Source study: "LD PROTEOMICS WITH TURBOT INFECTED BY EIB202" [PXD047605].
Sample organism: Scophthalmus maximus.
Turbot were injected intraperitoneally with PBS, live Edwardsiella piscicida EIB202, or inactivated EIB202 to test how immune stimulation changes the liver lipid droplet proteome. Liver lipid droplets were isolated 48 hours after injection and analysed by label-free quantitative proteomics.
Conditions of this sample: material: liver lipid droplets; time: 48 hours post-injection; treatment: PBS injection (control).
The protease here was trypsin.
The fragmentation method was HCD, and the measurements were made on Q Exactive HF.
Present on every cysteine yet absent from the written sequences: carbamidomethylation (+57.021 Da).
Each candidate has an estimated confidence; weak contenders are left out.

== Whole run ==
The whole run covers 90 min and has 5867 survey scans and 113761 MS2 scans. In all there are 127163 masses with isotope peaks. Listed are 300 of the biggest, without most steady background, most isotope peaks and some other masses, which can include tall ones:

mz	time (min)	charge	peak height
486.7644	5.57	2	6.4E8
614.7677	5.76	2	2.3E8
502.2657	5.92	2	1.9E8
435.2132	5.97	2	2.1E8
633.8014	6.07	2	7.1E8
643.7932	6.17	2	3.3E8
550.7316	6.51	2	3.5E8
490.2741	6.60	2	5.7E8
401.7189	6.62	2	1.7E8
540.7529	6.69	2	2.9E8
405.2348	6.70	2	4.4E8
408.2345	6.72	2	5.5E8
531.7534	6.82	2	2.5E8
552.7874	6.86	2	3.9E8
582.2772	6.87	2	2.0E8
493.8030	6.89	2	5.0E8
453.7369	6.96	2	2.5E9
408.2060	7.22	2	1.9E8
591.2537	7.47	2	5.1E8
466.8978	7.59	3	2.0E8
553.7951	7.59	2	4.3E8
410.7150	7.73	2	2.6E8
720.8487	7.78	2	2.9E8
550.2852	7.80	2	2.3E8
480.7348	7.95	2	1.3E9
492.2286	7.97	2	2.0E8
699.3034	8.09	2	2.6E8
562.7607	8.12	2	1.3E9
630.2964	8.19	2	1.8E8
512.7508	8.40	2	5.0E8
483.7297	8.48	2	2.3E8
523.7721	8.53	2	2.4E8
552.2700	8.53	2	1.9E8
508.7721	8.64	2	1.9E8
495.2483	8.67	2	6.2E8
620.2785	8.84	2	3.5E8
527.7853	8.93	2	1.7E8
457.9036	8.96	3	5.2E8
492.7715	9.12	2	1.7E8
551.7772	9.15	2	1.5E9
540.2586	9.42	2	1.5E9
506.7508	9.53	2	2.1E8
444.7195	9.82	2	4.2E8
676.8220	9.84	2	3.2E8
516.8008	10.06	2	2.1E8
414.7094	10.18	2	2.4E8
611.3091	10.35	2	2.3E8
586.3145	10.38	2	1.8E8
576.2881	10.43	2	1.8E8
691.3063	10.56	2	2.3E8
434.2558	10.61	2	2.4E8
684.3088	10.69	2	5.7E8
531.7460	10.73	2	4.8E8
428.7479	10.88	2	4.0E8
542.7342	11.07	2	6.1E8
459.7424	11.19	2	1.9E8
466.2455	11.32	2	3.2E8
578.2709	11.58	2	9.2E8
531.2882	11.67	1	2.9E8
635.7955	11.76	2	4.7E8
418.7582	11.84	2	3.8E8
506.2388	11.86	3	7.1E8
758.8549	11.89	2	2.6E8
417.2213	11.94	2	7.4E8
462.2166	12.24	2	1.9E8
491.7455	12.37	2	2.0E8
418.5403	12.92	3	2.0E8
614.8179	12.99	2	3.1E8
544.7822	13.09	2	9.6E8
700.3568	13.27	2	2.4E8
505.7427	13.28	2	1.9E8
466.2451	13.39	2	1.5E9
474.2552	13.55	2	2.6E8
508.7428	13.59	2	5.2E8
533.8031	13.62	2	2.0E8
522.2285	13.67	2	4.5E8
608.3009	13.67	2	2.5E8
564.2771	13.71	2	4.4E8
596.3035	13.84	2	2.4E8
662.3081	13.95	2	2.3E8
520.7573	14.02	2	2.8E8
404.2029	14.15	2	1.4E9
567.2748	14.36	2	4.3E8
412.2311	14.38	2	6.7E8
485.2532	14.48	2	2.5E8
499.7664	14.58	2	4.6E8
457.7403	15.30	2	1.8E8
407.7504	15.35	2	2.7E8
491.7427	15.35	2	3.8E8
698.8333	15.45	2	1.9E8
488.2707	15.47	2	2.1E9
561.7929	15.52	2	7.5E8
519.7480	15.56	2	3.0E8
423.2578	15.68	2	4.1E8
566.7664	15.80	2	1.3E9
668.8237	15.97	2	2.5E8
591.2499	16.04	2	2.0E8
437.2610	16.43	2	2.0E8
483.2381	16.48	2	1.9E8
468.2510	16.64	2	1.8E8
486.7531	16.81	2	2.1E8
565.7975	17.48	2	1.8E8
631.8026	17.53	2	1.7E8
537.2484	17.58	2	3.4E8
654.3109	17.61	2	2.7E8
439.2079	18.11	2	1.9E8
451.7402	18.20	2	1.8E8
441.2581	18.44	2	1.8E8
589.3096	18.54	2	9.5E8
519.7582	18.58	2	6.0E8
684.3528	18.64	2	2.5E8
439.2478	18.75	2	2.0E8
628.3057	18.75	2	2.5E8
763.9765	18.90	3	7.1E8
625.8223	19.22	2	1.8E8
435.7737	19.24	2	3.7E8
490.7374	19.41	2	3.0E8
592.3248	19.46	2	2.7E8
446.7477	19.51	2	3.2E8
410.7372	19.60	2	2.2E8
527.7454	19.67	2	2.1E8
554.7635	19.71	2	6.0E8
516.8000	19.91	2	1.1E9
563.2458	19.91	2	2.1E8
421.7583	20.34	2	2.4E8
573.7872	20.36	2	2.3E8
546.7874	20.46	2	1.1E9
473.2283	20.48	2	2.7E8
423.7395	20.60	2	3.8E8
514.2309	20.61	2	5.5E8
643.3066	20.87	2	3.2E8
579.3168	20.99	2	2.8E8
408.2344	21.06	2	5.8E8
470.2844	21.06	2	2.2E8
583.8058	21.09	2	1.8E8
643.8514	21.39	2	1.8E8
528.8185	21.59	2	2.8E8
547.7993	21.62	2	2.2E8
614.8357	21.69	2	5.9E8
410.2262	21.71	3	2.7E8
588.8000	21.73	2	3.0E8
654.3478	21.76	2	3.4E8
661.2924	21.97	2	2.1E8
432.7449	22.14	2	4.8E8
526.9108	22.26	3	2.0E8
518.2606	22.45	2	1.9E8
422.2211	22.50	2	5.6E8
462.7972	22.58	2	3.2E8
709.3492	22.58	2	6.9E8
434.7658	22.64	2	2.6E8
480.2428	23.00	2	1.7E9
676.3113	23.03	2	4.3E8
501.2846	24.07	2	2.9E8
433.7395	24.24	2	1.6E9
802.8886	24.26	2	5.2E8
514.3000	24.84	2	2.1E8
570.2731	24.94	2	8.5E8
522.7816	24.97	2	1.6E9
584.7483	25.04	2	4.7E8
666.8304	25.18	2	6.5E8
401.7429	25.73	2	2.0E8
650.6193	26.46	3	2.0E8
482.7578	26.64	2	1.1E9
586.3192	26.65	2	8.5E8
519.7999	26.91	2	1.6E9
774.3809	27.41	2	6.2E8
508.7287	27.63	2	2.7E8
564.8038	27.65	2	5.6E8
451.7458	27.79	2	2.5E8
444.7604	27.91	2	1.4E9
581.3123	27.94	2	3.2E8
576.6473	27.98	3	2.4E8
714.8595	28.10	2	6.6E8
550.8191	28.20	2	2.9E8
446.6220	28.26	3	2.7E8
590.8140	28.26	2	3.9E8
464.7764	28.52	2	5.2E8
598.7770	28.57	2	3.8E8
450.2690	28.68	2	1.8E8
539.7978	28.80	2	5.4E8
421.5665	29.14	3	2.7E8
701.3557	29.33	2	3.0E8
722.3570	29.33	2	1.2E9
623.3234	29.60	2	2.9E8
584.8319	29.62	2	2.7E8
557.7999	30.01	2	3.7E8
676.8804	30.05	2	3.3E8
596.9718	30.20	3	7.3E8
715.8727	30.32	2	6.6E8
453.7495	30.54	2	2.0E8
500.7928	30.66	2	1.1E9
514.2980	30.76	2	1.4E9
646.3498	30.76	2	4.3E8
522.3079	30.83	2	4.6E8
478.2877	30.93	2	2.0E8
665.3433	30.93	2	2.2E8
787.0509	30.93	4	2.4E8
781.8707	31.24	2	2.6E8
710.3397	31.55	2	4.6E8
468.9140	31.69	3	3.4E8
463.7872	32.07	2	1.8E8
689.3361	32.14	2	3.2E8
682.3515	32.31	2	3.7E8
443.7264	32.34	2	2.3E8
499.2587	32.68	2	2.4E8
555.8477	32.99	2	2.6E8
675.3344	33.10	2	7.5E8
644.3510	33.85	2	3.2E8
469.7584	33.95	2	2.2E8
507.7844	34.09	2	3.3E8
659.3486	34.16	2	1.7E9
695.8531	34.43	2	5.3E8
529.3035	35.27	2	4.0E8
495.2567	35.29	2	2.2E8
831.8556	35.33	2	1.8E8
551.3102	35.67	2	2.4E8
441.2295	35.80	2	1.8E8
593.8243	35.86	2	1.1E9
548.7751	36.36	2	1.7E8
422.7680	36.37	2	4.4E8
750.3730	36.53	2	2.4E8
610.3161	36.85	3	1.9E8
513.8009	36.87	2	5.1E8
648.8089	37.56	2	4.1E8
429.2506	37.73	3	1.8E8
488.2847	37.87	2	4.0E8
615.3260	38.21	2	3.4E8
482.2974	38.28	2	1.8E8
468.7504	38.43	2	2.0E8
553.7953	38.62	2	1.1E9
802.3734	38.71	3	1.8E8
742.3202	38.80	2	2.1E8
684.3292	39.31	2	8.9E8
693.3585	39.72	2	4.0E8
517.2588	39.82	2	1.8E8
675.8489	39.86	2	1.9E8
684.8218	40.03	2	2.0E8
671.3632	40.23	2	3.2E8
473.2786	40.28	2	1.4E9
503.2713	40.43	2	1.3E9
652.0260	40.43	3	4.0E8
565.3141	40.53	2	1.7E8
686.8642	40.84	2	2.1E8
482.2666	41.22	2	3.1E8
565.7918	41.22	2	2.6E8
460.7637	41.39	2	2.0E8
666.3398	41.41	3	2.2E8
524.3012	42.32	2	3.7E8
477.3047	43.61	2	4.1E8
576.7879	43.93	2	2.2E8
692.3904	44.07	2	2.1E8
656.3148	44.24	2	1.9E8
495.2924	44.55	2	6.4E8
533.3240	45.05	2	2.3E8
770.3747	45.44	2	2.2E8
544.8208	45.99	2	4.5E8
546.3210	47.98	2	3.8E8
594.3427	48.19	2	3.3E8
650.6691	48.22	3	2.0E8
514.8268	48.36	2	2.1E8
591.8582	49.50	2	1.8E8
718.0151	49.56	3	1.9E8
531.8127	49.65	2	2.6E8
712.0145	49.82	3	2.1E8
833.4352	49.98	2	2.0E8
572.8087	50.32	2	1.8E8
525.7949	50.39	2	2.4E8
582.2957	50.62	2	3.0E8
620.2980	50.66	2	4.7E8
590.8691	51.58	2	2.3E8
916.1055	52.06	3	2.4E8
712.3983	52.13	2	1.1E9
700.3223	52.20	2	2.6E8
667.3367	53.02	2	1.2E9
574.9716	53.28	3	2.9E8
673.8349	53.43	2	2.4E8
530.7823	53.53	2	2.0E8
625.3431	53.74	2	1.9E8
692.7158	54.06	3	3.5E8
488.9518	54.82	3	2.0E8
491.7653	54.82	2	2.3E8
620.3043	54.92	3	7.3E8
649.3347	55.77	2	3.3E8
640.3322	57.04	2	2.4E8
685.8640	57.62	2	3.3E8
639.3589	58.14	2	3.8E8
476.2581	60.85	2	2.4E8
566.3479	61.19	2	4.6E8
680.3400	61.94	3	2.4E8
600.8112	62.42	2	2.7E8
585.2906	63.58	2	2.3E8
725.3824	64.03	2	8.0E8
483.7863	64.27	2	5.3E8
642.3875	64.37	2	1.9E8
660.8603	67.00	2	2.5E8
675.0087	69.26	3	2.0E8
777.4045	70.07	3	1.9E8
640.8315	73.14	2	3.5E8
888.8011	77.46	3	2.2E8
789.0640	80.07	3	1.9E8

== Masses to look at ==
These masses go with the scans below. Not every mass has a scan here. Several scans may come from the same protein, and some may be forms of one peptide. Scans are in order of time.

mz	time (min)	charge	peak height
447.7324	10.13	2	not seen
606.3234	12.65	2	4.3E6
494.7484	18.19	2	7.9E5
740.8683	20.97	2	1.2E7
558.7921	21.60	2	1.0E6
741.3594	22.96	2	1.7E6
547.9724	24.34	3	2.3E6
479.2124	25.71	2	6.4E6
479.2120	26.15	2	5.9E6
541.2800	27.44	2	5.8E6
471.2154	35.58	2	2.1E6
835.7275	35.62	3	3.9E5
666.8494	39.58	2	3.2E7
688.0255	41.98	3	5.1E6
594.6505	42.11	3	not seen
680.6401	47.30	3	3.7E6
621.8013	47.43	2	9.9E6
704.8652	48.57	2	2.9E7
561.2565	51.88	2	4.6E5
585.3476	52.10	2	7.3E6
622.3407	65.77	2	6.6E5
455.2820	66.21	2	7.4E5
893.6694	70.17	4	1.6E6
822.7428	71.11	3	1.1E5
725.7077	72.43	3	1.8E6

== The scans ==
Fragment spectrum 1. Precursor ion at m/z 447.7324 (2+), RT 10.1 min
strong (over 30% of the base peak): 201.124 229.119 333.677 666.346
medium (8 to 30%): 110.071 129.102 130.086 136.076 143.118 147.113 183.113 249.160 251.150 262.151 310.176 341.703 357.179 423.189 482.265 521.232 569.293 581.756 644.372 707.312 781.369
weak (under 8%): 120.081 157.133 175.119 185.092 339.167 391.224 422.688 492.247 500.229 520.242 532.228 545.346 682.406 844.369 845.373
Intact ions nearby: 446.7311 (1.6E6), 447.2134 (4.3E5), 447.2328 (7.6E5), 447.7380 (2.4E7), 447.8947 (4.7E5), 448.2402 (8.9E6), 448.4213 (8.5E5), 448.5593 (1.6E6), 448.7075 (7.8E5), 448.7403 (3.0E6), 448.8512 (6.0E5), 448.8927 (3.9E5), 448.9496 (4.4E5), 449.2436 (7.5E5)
Assignments:
- 147.113: y1
- 310.176: y2
- 482.265: y4
- 569.293: y5
- 666.346: y6
- 333.677: y6(2+)
- 781.369: y7
- 229.119: b2
- 129.102: y1-18
- 130.086: y1-17
- 201.124: a2
- 185.092: int. PS
- 357.179: int. PSTA
- 423.189: int. STAY
- 520.242: int. PSTAY
- 136.076: imm Y
Proposed peptide: LDPSTAYK [0.99]
From: FinTRIM family, member 82 (ftr82, A0A2U9B937)

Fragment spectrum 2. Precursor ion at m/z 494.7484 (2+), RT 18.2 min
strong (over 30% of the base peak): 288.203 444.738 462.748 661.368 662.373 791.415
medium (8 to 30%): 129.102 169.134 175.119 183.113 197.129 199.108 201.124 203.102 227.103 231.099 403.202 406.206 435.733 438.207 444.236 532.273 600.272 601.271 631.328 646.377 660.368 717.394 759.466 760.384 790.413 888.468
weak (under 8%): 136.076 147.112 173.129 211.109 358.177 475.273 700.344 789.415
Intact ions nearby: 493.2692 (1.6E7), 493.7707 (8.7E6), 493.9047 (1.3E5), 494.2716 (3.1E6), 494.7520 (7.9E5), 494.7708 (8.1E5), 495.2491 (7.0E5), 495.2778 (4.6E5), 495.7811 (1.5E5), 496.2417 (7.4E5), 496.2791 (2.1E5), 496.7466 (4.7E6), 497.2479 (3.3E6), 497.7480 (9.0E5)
Assignments: none
Proposed peptide: unidentified

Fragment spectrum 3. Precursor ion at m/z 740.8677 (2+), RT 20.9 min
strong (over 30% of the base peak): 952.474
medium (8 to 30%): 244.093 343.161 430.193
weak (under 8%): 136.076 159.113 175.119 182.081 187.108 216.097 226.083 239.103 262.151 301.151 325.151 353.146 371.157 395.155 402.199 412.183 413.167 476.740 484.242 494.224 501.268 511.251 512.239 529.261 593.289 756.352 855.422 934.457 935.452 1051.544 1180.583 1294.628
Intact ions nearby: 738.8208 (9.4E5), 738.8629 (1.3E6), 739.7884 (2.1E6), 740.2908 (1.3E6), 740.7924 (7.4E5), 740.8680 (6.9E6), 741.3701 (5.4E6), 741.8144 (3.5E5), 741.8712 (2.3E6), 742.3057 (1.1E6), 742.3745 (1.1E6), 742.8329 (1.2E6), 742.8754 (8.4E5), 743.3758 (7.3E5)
Assignments:
- 175.119: y1
- 262.151: y2
- 593.289: y5
- 756.352: y6
- 855.422: y7
- 952.474: y8
- 476.740: y8(2+)
- 1051.544: y9
- 1180.583: y10
- 1294.628: y11
- 187.108: b2
- 301.151: b3
- 430.193: b4
- 529.261: b5
- 934.457: y8-18
- 935.452: y8-17
- 412.183: b4-18
- 413.167: b4-17
- 511.251: b5-18
- 512.239: b5-17
- 159.113: a2
- 402.199: a4
- 501.268: a5
- 216.097: int. NE-28
- 226.083: int. NE-18
- 244.093: int. NE
- 325.151: int. VNE-18
- 343.161: int. VNE
- 136.076: imm Y
Proposed peptide: SVNEVPVYTTESR [0.99]
From: FinTRIM family, member 82 (ftr82, A0A2U9B937)

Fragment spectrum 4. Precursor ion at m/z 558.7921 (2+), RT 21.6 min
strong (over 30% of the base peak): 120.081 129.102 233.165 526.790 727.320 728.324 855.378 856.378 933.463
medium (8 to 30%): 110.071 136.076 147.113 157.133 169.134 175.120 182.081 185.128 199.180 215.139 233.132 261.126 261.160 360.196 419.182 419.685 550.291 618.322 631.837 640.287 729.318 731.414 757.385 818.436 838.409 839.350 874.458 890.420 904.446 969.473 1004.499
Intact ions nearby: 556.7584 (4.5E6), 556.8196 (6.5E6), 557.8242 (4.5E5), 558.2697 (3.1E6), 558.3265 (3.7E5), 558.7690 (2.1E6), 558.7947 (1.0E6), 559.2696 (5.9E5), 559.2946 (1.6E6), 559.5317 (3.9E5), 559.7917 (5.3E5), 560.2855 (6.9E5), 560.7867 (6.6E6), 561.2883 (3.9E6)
Assignments:
- 147.113: y1
- 874.458: y7
- 129.102: y1-18
- 215.139: a2
Proposed peptide: LEQEIDELK [0.90]
From: FinTRIM family, member 82 (ftr82, A0A2U9B937)

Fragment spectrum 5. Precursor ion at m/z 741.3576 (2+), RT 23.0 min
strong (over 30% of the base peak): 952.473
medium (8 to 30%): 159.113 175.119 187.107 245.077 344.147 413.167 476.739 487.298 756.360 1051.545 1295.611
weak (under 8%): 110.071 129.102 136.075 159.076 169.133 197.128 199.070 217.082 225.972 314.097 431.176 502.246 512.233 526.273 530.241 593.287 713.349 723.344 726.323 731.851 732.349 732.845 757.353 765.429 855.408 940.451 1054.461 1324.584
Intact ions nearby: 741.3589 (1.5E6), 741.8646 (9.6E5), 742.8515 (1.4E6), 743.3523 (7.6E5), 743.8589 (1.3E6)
Relative to scan 3, the neutral mass is about 0.98 Da heavier. Shared peaks include scan 3's b2, y1, y5, y8, y8(2+) and y9. Moved by the same mass: scan 3's b4 to 431.176, b5 to 530.241, y11 to 1295.611.
Assignments:
- 175.119: y1
- 593.287: y5
- 952.473: y8
- 476.739: y8(2+)
- 1051.545: y9
- 526.273: y9(2+)
- 1295.611: y11
- 187.107: b2
- 431.176: b4
- 530.241: b5
- 413.167: b4-18
- 512.233: b5-18
- 159.113: a2
- 502.246: a5
- 732.349: p-18(2+)
- 732.845: p-17(2+)
- 169.133: int. VP-28
- 197.128: int. VP
- 199.070: int. ES-18
- 217.082: int. ES
- 245.077: int. N(+0.98)E
- 344.147: int. VN(+0.98)E
- 136.075: imm Y
Proposed peptide: SVN(+0.98)EVPVYTTESR [0.98]
From: FinTRIM family, member 82 (ftr82, A0A2U9B937)

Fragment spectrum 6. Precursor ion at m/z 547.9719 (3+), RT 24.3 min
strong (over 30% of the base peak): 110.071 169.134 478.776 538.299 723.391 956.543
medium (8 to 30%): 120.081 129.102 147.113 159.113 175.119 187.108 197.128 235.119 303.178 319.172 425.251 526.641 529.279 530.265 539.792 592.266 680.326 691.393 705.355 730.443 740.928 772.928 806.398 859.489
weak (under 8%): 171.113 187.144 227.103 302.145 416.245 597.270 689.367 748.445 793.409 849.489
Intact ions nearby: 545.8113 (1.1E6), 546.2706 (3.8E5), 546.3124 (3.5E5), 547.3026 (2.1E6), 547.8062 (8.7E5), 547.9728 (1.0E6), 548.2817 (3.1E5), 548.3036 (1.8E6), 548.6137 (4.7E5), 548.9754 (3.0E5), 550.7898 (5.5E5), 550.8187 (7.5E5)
Assignments:
- 147.113: y1
- 680.326: y6
- 793.409: y7
- 723.391: y13(2+)
- 772.928: y14(2+)
- 197.128: b2
- 748.445: b7
- 849.489: b8
- 425.251: b8(2+)
- 129.102: y1-18
- 691.393: y13-64(2+)
- 740.928: y14-64(2+)
- 730.443: b7-18
- 416.245: b8-18(2+)
- 169.134: a2
- 526.641: p-64(3+)
Proposed peptide: PVLRPNATLSM(+15.99)VAEK [0.90]
From: FinTRIM family, member 82 (ftr82, A0A2U9B937)

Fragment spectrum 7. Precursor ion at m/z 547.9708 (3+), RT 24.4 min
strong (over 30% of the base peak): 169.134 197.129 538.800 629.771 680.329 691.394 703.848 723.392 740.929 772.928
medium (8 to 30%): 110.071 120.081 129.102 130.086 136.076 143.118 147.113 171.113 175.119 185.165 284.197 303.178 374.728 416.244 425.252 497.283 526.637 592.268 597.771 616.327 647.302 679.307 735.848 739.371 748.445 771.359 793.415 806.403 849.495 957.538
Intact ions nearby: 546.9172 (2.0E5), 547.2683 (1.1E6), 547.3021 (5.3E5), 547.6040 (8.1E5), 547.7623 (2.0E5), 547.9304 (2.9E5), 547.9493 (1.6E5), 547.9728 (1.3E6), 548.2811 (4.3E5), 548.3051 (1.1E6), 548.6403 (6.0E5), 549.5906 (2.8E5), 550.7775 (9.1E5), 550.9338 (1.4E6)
Same precursor as scan 6 and at about the same time. Shared peaks include that scan's b7, b8, b8(2+), y1, y6, y7, y13(2+) and y14(2+).
Assignments:
- 147.113: y1
- 680.329: y6
- 793.415: y7
- 723.392: y13(2+)
- 772.928: y14(2+)
- 197.129: b2
- 748.445: b7
- 374.728: b7(2+)
- 849.495: b8
- 425.252: b8(2+)
- 129.102: y1-18
- 130.086: y1-17
- 616.327: y6-64
- 691.394: y13-64(2+)
- 740.929: y14-64(2+)
- 416.244: b8-18(2+)
- 169.134: a2
- 526.637: p-64(3+)
- 143.118: int. VA-28
- 171.113: int. VA
Proposed peptide: PVLRPNATLSM(+15.99)VAEK [0.90]
From: FinTRIM family, member 82 (ftr82, A0A2U9B937)

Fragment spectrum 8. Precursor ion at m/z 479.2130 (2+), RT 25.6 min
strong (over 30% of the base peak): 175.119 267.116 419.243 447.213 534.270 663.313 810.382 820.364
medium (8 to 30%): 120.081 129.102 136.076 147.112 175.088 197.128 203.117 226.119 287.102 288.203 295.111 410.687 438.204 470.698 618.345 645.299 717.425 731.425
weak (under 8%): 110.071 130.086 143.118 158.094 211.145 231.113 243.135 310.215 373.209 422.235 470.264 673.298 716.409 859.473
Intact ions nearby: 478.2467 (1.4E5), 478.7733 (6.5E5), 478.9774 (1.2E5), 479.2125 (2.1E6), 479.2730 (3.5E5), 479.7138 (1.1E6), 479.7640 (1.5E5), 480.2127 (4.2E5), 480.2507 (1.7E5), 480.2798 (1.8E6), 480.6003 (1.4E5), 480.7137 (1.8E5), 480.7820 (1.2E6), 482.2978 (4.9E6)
Assignments:
- 175.119: y1
- 288.203: y2
- 419.243: y3
- 534.270: y4
- 663.313: y5
- 810.382: y6
- 295.111: b2
- 158.094: y1-17
- 645.299: y5-18
- 231.113: b2-64
- 267.116: a2
- 447.213: p-64(2+)
- 470.698: p-17(2+)
- 120.081: imm F
Proposed peptide: M(+15.99)FEDMIR [0.99]
From: FinTRIM family, member 82 (ftr82, A0A2U9B937)

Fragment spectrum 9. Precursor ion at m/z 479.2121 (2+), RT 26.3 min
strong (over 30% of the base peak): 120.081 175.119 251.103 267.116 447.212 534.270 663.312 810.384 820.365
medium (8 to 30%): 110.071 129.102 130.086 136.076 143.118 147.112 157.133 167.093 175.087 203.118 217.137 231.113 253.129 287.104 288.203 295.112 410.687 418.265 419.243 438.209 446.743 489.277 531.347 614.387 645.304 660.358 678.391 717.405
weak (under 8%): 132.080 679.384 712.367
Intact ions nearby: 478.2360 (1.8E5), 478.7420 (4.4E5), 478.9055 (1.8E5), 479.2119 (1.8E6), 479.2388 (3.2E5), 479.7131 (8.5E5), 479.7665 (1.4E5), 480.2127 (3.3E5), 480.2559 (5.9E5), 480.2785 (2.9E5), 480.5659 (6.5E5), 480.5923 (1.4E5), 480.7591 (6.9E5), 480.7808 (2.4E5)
Same precursor as scan 8. Shared peaks include that scan's b2, y1, y2, y3, y4, y5 and y6.
Assignments:
- 175.119: y1
- 288.203: y2
- 419.243: y3
- 534.270: y4
- 663.312: y5
- 810.384: y6
- 295.112: b2
- 645.304: y5-18
- 231.113: b2-64
- 267.116: a2
- 447.212: p-64(2+)
- 120.081: imm F
Proposed peptide: M(+15.99)FEDMIR [0.99]
From: FinTRIM family, member 82 (ftr82, A0A2U9B937)

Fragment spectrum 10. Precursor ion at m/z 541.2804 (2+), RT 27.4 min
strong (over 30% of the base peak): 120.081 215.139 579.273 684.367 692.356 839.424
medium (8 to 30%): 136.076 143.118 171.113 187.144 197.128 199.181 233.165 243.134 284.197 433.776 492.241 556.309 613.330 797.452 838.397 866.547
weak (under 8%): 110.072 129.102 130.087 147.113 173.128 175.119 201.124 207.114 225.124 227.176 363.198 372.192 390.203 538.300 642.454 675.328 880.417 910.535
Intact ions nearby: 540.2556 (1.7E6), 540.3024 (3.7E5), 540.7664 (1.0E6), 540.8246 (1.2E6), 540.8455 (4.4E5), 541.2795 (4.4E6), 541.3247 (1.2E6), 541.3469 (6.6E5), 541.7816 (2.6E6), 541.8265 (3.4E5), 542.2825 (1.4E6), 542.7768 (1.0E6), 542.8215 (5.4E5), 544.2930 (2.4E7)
Assignments:
- 175.119: y1
- 363.198: y3
- 492.241: y4
- 579.273: y5
- 692.356: y6
- 839.424: y7
- 243.134: b2
- 390.203: b3
- 675.328: y6-17
- 225.124: b2-18
- 372.192: b3-18
- 215.139: a2
- 173.128: int. IS-28
- 201.124: int. IS
- 120.081: imm F
Proposed peptide: ELFISETSR [0.99]
From: FinTRIM family, member 82 (ftr82, A0A2U9B937)

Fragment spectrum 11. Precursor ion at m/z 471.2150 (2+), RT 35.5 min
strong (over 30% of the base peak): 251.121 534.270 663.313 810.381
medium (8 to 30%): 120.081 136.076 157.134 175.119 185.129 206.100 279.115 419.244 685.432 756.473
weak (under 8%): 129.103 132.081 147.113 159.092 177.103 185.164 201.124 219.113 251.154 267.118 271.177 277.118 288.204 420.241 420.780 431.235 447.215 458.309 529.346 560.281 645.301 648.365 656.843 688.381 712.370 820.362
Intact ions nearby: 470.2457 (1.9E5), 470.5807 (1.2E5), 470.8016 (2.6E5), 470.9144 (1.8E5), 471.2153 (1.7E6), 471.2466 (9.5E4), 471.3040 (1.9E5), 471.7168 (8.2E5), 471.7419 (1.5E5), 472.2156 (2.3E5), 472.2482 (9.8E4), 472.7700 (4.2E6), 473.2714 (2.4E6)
Relative to scan 9, this peptide measures about 15.99 Da lighter. Recurring here: that scan's y1, y2, y3, y4, y5 and y6. Shifted by that mass: that scan's b2 to 279.115.
Assignments:
- 175.119: y1
- 288.204: y2
- 419.244: y3
- 534.270: y4
- 663.313: y5
- 810.381: y6
- 279.115: b2
- 271.177: y2-17
- 645.301: y5-18
- 251.121: a2
- 277.118: int. FE
- 120.081: imm F
Proposed peptide: MFEDMIR [0.99]
From: FinTRIM family, member 82 (ftr82, A0A2U9B937)

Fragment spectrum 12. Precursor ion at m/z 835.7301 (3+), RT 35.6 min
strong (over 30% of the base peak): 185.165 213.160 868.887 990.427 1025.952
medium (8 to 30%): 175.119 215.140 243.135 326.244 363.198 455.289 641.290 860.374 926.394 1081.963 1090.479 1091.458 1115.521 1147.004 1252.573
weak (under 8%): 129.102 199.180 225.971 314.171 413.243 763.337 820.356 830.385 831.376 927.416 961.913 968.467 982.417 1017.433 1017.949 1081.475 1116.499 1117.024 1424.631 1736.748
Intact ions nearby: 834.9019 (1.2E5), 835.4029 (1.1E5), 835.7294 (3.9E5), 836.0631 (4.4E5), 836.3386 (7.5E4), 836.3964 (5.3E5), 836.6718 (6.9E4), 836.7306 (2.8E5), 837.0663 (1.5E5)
Assignments:
- 175.119: y1
- 363.198: y3
- 641.290: y5
- 1115.521: y9
- 1252.573: y10
- 1424.631: y12
- 763.337: y13(2+)
- 820.356: y14(2+)
- 1736.748: y15
- 868.887: y15(2+)
- 926.394: y16(2+)
- 961.913: y17(2+)
- 990.427: y18(2+)
- 1025.952: y19(2+)
- 1090.479: y20(2+)
- 1147.004: y21(2+)
- 213.160: b2
- 326.244: b3
- 455.289: b4
- 860.374: y15-17(2+)
- 1017.433: y19-17(2+)
- 1081.475: y20-18(2+)
- 1081.963: y20-17(2+)
- 185.165: a2
- 215.140: int. LE-28
- 243.135: int. LE
- 314.171: int. LEA
Proposed peptide: VLLEAGADPNTGDHFNNVYDTSR [0.99]
From: ClpB family mitochondrial disaggregase (CLPB, A0A8D3BCP2)

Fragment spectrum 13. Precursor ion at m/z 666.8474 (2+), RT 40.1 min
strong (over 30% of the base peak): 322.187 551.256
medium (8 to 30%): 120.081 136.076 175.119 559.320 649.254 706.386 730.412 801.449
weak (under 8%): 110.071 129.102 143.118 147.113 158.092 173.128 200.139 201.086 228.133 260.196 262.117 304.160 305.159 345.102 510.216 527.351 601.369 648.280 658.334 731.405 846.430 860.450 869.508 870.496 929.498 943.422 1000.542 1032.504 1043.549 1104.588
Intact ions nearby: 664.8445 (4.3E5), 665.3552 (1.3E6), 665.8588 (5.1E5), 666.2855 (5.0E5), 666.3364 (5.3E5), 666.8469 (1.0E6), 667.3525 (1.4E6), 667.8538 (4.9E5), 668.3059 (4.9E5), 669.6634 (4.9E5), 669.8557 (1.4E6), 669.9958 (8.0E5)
Assignments:
- 175.119: y1
- 304.160: y2
- 601.369: y5
- 730.412: y6
- 801.449: y7
- 929.498: y8
- 1043.549: y9
- 158.092: y1-17
- 658.334: p-17(2+)
- 120.081: imm F
Proposed peptide: AAFNQAEALIER [0.99]
From: FinTRIM family, member 82 (ftr82, A0A2U9B937)

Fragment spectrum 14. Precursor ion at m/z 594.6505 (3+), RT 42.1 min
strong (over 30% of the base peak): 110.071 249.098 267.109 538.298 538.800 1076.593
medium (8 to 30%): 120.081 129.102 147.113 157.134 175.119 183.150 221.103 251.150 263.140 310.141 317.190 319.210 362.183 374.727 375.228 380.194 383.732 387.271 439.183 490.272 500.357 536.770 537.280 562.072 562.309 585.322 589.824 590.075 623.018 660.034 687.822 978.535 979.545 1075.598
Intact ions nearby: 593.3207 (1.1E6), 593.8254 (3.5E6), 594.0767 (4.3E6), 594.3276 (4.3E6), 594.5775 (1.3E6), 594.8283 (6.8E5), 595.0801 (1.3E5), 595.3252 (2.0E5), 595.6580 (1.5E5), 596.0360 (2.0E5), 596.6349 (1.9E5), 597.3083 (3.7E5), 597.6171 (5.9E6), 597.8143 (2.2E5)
Assignments:
- 175.119: y1
- 110.071: imm H
Proposed peptide: ESQTSSPVIVHIDLTR [0.35]
From: Pleckstrin homology domain containing, family G (with RhoGef domain) member 7 (plekhg7, A0A8D3A2T4), if the peptide is right

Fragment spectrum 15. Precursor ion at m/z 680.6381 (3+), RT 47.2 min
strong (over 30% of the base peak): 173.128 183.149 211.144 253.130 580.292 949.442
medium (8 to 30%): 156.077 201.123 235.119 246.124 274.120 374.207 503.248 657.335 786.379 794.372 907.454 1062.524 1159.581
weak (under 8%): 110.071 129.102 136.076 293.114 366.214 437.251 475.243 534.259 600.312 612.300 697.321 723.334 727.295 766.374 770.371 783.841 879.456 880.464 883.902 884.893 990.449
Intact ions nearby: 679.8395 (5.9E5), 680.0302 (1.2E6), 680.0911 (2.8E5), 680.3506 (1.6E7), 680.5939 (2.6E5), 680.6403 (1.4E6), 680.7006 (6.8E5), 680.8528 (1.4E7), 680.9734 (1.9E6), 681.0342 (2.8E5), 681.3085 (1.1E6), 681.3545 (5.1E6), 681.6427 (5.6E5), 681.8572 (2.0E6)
Assignments:
- 612.300: y4
- 770.371: y6
- 990.449: y8
- 727.295: y12(2+)
- 783.841: y13(2+)
- 883.902: y15(2+)
- 274.120: b2
- 246.124: a2
- 110.071: imm H
- 136.076: imm Y
Proposed peptide: SWSLLCSDTGYSAWHNR [0.90]
From: FinTRIM family, member 82 (ftr82, A0A2U9B937)

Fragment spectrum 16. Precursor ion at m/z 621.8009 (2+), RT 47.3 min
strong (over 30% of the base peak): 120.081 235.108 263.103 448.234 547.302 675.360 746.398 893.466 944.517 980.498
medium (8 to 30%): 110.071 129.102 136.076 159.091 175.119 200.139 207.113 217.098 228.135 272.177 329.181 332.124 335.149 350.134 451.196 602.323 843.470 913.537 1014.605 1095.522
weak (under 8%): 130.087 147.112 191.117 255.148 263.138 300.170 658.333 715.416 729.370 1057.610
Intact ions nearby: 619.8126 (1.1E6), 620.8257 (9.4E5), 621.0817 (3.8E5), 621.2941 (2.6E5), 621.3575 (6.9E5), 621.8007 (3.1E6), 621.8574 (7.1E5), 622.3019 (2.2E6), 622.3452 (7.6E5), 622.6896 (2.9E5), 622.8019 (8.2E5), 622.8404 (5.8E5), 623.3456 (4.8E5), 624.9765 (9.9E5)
Assignments:
- 175.119: y1
- 335.149: y2
- 448.234: y3
- 547.302: y4
- 675.360: y5
- 746.398: y6
- 893.466: y7
- 980.498: y8
- 1095.522: y9
- 263.103: b2
- 350.134: b3
- 658.333: y5-17
- 729.370: y6-17
- 332.124: b3-18
- 235.108: a2
- 200.139: int. QV-28
- 228.135: int. QV
- 120.081: imm F
Proposed peptide: FDSFAQVLCR [0.99]
From: FinTRIM family, member 82 (ftr82, A0A2U9B937)

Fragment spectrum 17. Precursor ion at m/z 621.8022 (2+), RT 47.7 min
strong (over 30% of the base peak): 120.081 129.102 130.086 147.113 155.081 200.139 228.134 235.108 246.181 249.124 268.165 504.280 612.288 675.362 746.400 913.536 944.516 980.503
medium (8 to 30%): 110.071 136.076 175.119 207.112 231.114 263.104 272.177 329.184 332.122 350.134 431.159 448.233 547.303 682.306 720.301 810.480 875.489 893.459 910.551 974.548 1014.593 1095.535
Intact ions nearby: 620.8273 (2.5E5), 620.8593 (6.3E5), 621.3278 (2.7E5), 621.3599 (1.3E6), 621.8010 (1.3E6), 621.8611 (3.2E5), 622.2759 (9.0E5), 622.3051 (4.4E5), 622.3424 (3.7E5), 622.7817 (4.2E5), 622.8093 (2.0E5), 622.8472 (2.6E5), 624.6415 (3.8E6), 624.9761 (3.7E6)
Same precursor as scan 16 and at about the same time. Recurring here: scan 16's y1, y3, y4, y5, y6, y7, y8 and y9.
Assignments:
- 175.119: y1
- 448.233: y3
- 547.303: y4
- 675.362: y5
- 746.400: y6
- 893.459: y7
- 980.503: y8
- 1095.535: y9
- 263.104: b2
- 350.134: b3
- 332.122: b3-18
- 235.108: a2
- 120.081: imm F
Proposed peptide: FDSFAQVLCR [0.99]
From: FinTRIM family, member 82 (ftr82, A0A2U9B937)

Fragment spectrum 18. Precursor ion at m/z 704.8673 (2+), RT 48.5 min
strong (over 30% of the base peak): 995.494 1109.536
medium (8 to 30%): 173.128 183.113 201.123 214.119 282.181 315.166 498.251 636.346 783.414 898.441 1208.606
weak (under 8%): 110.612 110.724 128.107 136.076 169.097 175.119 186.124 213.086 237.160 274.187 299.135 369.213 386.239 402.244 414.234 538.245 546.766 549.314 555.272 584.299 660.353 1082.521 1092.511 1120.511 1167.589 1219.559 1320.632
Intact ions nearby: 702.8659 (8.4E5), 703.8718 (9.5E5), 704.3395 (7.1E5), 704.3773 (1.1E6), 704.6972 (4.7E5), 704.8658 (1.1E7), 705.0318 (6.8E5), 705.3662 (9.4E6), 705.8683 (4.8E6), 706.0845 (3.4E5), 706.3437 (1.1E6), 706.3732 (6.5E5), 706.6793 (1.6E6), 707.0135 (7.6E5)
Assignments:
- 175.119: y1
- 274.187: y2
- 402.244: y4
- 549.314: y5
- 636.346: y6
- 783.414: y7
- 898.441: y8
- 995.494: y9
- 498.251: y9(2+)
- 1109.536: y10
- 555.272: y10(2+)
- 1208.606: y11
- 201.123: b2
- 414.234: b4
- 1092.511: y10-17
- 183.113: b2-18
- 282.181: b3-18
- 173.128: a2
- 386.239: a4
- 186.124: int. VN-28
- 213.086: int. PD
- 214.119: int. VN
- 315.166: int. TVN
Proposed peptide: VTVNPDFSFGAVR [0.99]
From: FinTRIM family, member 82 (ftr82, A0A2U9B937)

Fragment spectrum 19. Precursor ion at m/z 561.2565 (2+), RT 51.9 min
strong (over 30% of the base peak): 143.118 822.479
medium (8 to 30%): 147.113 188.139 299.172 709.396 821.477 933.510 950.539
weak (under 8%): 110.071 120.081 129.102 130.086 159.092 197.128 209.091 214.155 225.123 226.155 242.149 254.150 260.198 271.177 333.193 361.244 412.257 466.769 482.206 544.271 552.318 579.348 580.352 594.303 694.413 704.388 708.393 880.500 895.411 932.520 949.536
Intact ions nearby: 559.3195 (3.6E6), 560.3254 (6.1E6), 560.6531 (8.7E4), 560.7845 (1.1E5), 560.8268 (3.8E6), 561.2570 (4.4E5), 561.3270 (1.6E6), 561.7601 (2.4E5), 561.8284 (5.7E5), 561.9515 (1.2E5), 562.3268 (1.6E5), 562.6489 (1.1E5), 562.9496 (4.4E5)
Assignments:
- 147.113: y1
- 333.193: y2
- 594.303: y4
- 895.411: y6
- 129.102: y1-18
- 130.086: y1-17
- 209.091: b2-18
- 120.081: imm F
- 159.092: imm W
Proposed peptide: EPDWNFWK [0.90]
From: Glutathione peroxidase (gpx7, A0A2U9C1H5)

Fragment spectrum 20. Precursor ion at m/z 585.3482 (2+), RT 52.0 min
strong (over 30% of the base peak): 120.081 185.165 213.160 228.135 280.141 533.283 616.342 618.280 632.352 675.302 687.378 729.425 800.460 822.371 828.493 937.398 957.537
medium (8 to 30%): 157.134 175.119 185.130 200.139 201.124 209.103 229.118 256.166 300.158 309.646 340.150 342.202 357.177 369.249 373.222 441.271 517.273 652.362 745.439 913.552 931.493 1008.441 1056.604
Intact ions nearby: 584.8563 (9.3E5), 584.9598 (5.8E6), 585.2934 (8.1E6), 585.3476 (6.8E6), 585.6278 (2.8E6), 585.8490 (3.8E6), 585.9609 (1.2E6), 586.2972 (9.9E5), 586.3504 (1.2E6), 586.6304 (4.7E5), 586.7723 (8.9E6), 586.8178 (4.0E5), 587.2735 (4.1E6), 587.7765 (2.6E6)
Assignments:
- 175.119: y1
- 517.273: y4
- 616.342: y5
- 729.425: y6
- 828.493: y7
- 957.537: y8
- 1056.604: y9
- 213.160: b2
- 342.202: b3
- 441.271: b4
- 300.158: y5-17(2+)
- 185.165: a2
Proposed peptide: LVEVLVNLDR [0.99]
From: FinTRIM family, member 82 (ftr82, A0A2U9B937)
Probably co-isolated: AHAPGVVLADFGPCWR, charge 3, m/z 584.96; its peaks: b2 209.103, b3 280.141, b6 533.283, y4 618.280, b7 632.352, y5 675.302, b8 745.439, y6 822.371, b10 931.493, y7 937.398, y8 1008.441

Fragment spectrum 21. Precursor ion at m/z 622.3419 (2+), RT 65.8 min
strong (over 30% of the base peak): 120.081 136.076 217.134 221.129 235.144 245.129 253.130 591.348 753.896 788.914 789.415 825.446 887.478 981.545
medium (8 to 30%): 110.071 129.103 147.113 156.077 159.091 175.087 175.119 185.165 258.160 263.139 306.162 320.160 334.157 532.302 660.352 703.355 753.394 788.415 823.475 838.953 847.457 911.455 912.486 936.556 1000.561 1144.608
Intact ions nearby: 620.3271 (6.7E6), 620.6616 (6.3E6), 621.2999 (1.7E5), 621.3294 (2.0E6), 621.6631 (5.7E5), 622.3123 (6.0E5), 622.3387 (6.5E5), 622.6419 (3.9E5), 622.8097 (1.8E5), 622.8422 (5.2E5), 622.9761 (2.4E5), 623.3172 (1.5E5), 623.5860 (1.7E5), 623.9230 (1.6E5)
Assignments:
- 147.113: y1
- 591.348: y5
- 825.446: y7
- 981.545: y9
- 1144.608: y10
- 263.139: b2
- 320.160: b3
- 129.103: y1-18
- 245.129: b2-18
- 235.144: a2
- 120.081: imm F
- 136.076: imm Y
Proposed peptide: VYGVSFPLFSK [0.99]
From: Glutathione peroxidase (gpx7, A0A2U9C1H5)

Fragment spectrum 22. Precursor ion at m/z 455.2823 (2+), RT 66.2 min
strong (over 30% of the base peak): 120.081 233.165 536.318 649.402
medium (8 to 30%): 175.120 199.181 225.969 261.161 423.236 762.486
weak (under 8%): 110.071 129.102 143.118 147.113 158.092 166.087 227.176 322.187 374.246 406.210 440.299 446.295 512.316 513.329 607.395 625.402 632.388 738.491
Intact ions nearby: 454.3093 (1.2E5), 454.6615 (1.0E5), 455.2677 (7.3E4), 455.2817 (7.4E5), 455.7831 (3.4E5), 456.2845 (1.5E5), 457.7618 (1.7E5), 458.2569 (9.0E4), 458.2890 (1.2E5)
Assignments:
- 175.120: y1
- 322.187: y2
- 423.236: y3
- 536.318: y4
- 649.402: y5
- 762.486: y6
- 261.161: b2
- 374.246: b3
- 158.092: y1-17
- 406.210: y3-17
- 233.165: a2
- 199.181: int. LL-28
- 227.176: int. LL
- 120.081: imm F
Proposed peptide: FLLLTFR [0.99]
From: COMM domain-containing protein 6 (SMAX5B_018182, A0A2U9CCJ8)

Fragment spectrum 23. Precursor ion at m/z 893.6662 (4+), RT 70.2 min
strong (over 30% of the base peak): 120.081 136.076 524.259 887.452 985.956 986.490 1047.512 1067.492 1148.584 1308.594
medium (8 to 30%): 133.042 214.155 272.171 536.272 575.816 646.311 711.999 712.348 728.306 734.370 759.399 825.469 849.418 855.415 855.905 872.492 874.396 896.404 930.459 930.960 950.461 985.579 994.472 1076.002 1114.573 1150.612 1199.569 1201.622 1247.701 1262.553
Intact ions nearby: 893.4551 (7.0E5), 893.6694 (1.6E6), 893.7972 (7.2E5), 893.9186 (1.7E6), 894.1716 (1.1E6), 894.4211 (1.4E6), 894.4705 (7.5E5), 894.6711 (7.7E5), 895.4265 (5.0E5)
Assignments:
- 272.171: y2
- 849.418: y7
- 950.461: y8
- 1047.512: y9
- 524.259: y9(2+)
- 1308.594: y11
- 994.472: b16(2+)
- 1076.002: b17(2+)
- 985.956: b16-17(2+)
- 1067.492: b17-17(2+)
- 214.155: a2
- 120.081: imm F
- 133.042: imm C(cam)
- 136.076: imm Y
Proposed peptide: QLYSTEDHIHFLQNFNYLCTPTDDSFLPR [0.90]
From: FinTRIM family, member 82 (ftr82, A0A2U9B937)

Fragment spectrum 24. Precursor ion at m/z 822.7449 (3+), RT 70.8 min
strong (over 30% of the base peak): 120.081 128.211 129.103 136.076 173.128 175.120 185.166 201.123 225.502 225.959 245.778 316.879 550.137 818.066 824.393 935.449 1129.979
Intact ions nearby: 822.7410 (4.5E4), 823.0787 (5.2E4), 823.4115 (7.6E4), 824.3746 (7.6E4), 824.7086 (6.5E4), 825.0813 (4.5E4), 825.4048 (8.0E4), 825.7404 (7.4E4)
Assignments: none
Proposed peptide: no peptide assigned

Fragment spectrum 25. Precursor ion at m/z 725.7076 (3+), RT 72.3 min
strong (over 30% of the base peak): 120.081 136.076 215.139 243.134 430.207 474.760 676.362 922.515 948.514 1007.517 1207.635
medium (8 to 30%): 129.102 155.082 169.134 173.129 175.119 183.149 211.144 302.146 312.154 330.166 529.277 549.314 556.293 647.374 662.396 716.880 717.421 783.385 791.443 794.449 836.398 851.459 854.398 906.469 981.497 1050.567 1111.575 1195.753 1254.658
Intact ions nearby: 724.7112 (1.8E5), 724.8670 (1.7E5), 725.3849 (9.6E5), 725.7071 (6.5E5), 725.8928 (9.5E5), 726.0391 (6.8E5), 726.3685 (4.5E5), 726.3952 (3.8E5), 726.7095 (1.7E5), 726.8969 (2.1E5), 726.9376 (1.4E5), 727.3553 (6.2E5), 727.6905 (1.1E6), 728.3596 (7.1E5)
Assignments:
- 647.374: y7
- 794.449: y8
- 851.459: y9
- 948.514: y10
- 474.760: y10(2+)
- 1111.575: y11
- 556.293: y11(2+)
- 854.398: b7
- 129.102: y1-18
- 1207.635: y12-17
- 716.880: y14-18(2+)
- 836.398: b7-18
- 120.081: imm F
- 136.076: imm Y
Proposed peptide: FETTFVEPIYPGFGVGTSVK [0.90]
From: FinTRIM family, member 82 (ftr82, A0A2U9B937)
Probably co-isolated: LESLTDEINFLR, charge 2, m/z 725.39; its peaks: y1 175.119, b2 243.134, b3 330.166, y4 549.314, y5 662.396, y6 791.443, y7 906.469, y8 1007.517

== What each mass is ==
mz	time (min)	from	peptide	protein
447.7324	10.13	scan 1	LDPSTAYK	ftr82
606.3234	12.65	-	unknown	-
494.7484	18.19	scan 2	unknown	-
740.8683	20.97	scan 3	SVNEVPVYTTESR	ftr82
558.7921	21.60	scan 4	LEQEIDELK	ftr82
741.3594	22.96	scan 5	SVN(+0.98)EVPVYTTESR	ftr82
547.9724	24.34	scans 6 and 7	PVLRPNATLSM(+15.99)VAEK	ftr82
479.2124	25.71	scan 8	M(+15.99)FEDMIR	ftr82
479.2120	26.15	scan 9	M(+15.99)FEDMIR	ftr82
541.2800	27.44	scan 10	ELFISETSR	ftr82
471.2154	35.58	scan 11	MFEDMIR	ftr82
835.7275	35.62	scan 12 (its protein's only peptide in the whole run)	VLLEAGADPNTGDHFNNVYDTSR	CLPB (rests on one peptide)
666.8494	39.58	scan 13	AAFNQAEALIER	ftr82
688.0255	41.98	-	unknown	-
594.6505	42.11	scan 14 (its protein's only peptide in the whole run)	ESQTSSPVIVHIDLTR (only a guess)	plekhg7, if the peptide is right (rests on one peptide)
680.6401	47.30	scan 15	SWSLLCSDTGYSAWHNR	ftr82
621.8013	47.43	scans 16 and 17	FDSFAQVLCR	ftr82
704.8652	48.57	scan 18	VTVNPDFSFGAVR	ftr82
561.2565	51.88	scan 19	EPDWNFWK	gpx7
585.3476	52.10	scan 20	LVEVLVNLDR	ftr82
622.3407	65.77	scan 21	VYGVSFPLFSK	gpx7
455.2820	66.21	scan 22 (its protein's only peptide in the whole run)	FLLLTFR	COMM domain-containing protein 6 (A0A2U9CCJ8) (rests on one peptide)
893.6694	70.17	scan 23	QLYSTEDHIHFLQNFNYLCTPTDDSFLPR	ftr82
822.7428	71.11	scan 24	unknown	-
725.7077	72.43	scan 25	FETTFVEPIYPGFGVGTSVK	ftr82

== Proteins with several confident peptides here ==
- Scans 1, 3, 4, 5, 6, 7, 8, 9, 10, 11, 13, 15, 16, 17, 18, 20, 23 and 25: 13 peptides of FinTRIM family, member 82 (ftr82, A0A2U9B937). These scans cover residues 64-78, 144-153, 244-250, 269-289, 297-338, 362-374, 410-426, 444-453, 497-513 and 552-571 of its 576 residues.
- Scans 19 and 21: 2 peptides of Glutathione peroxidase (gpx7, A0A2U9C1H5). These scans cover residues 105-115 and 137-144 of its 185 residues.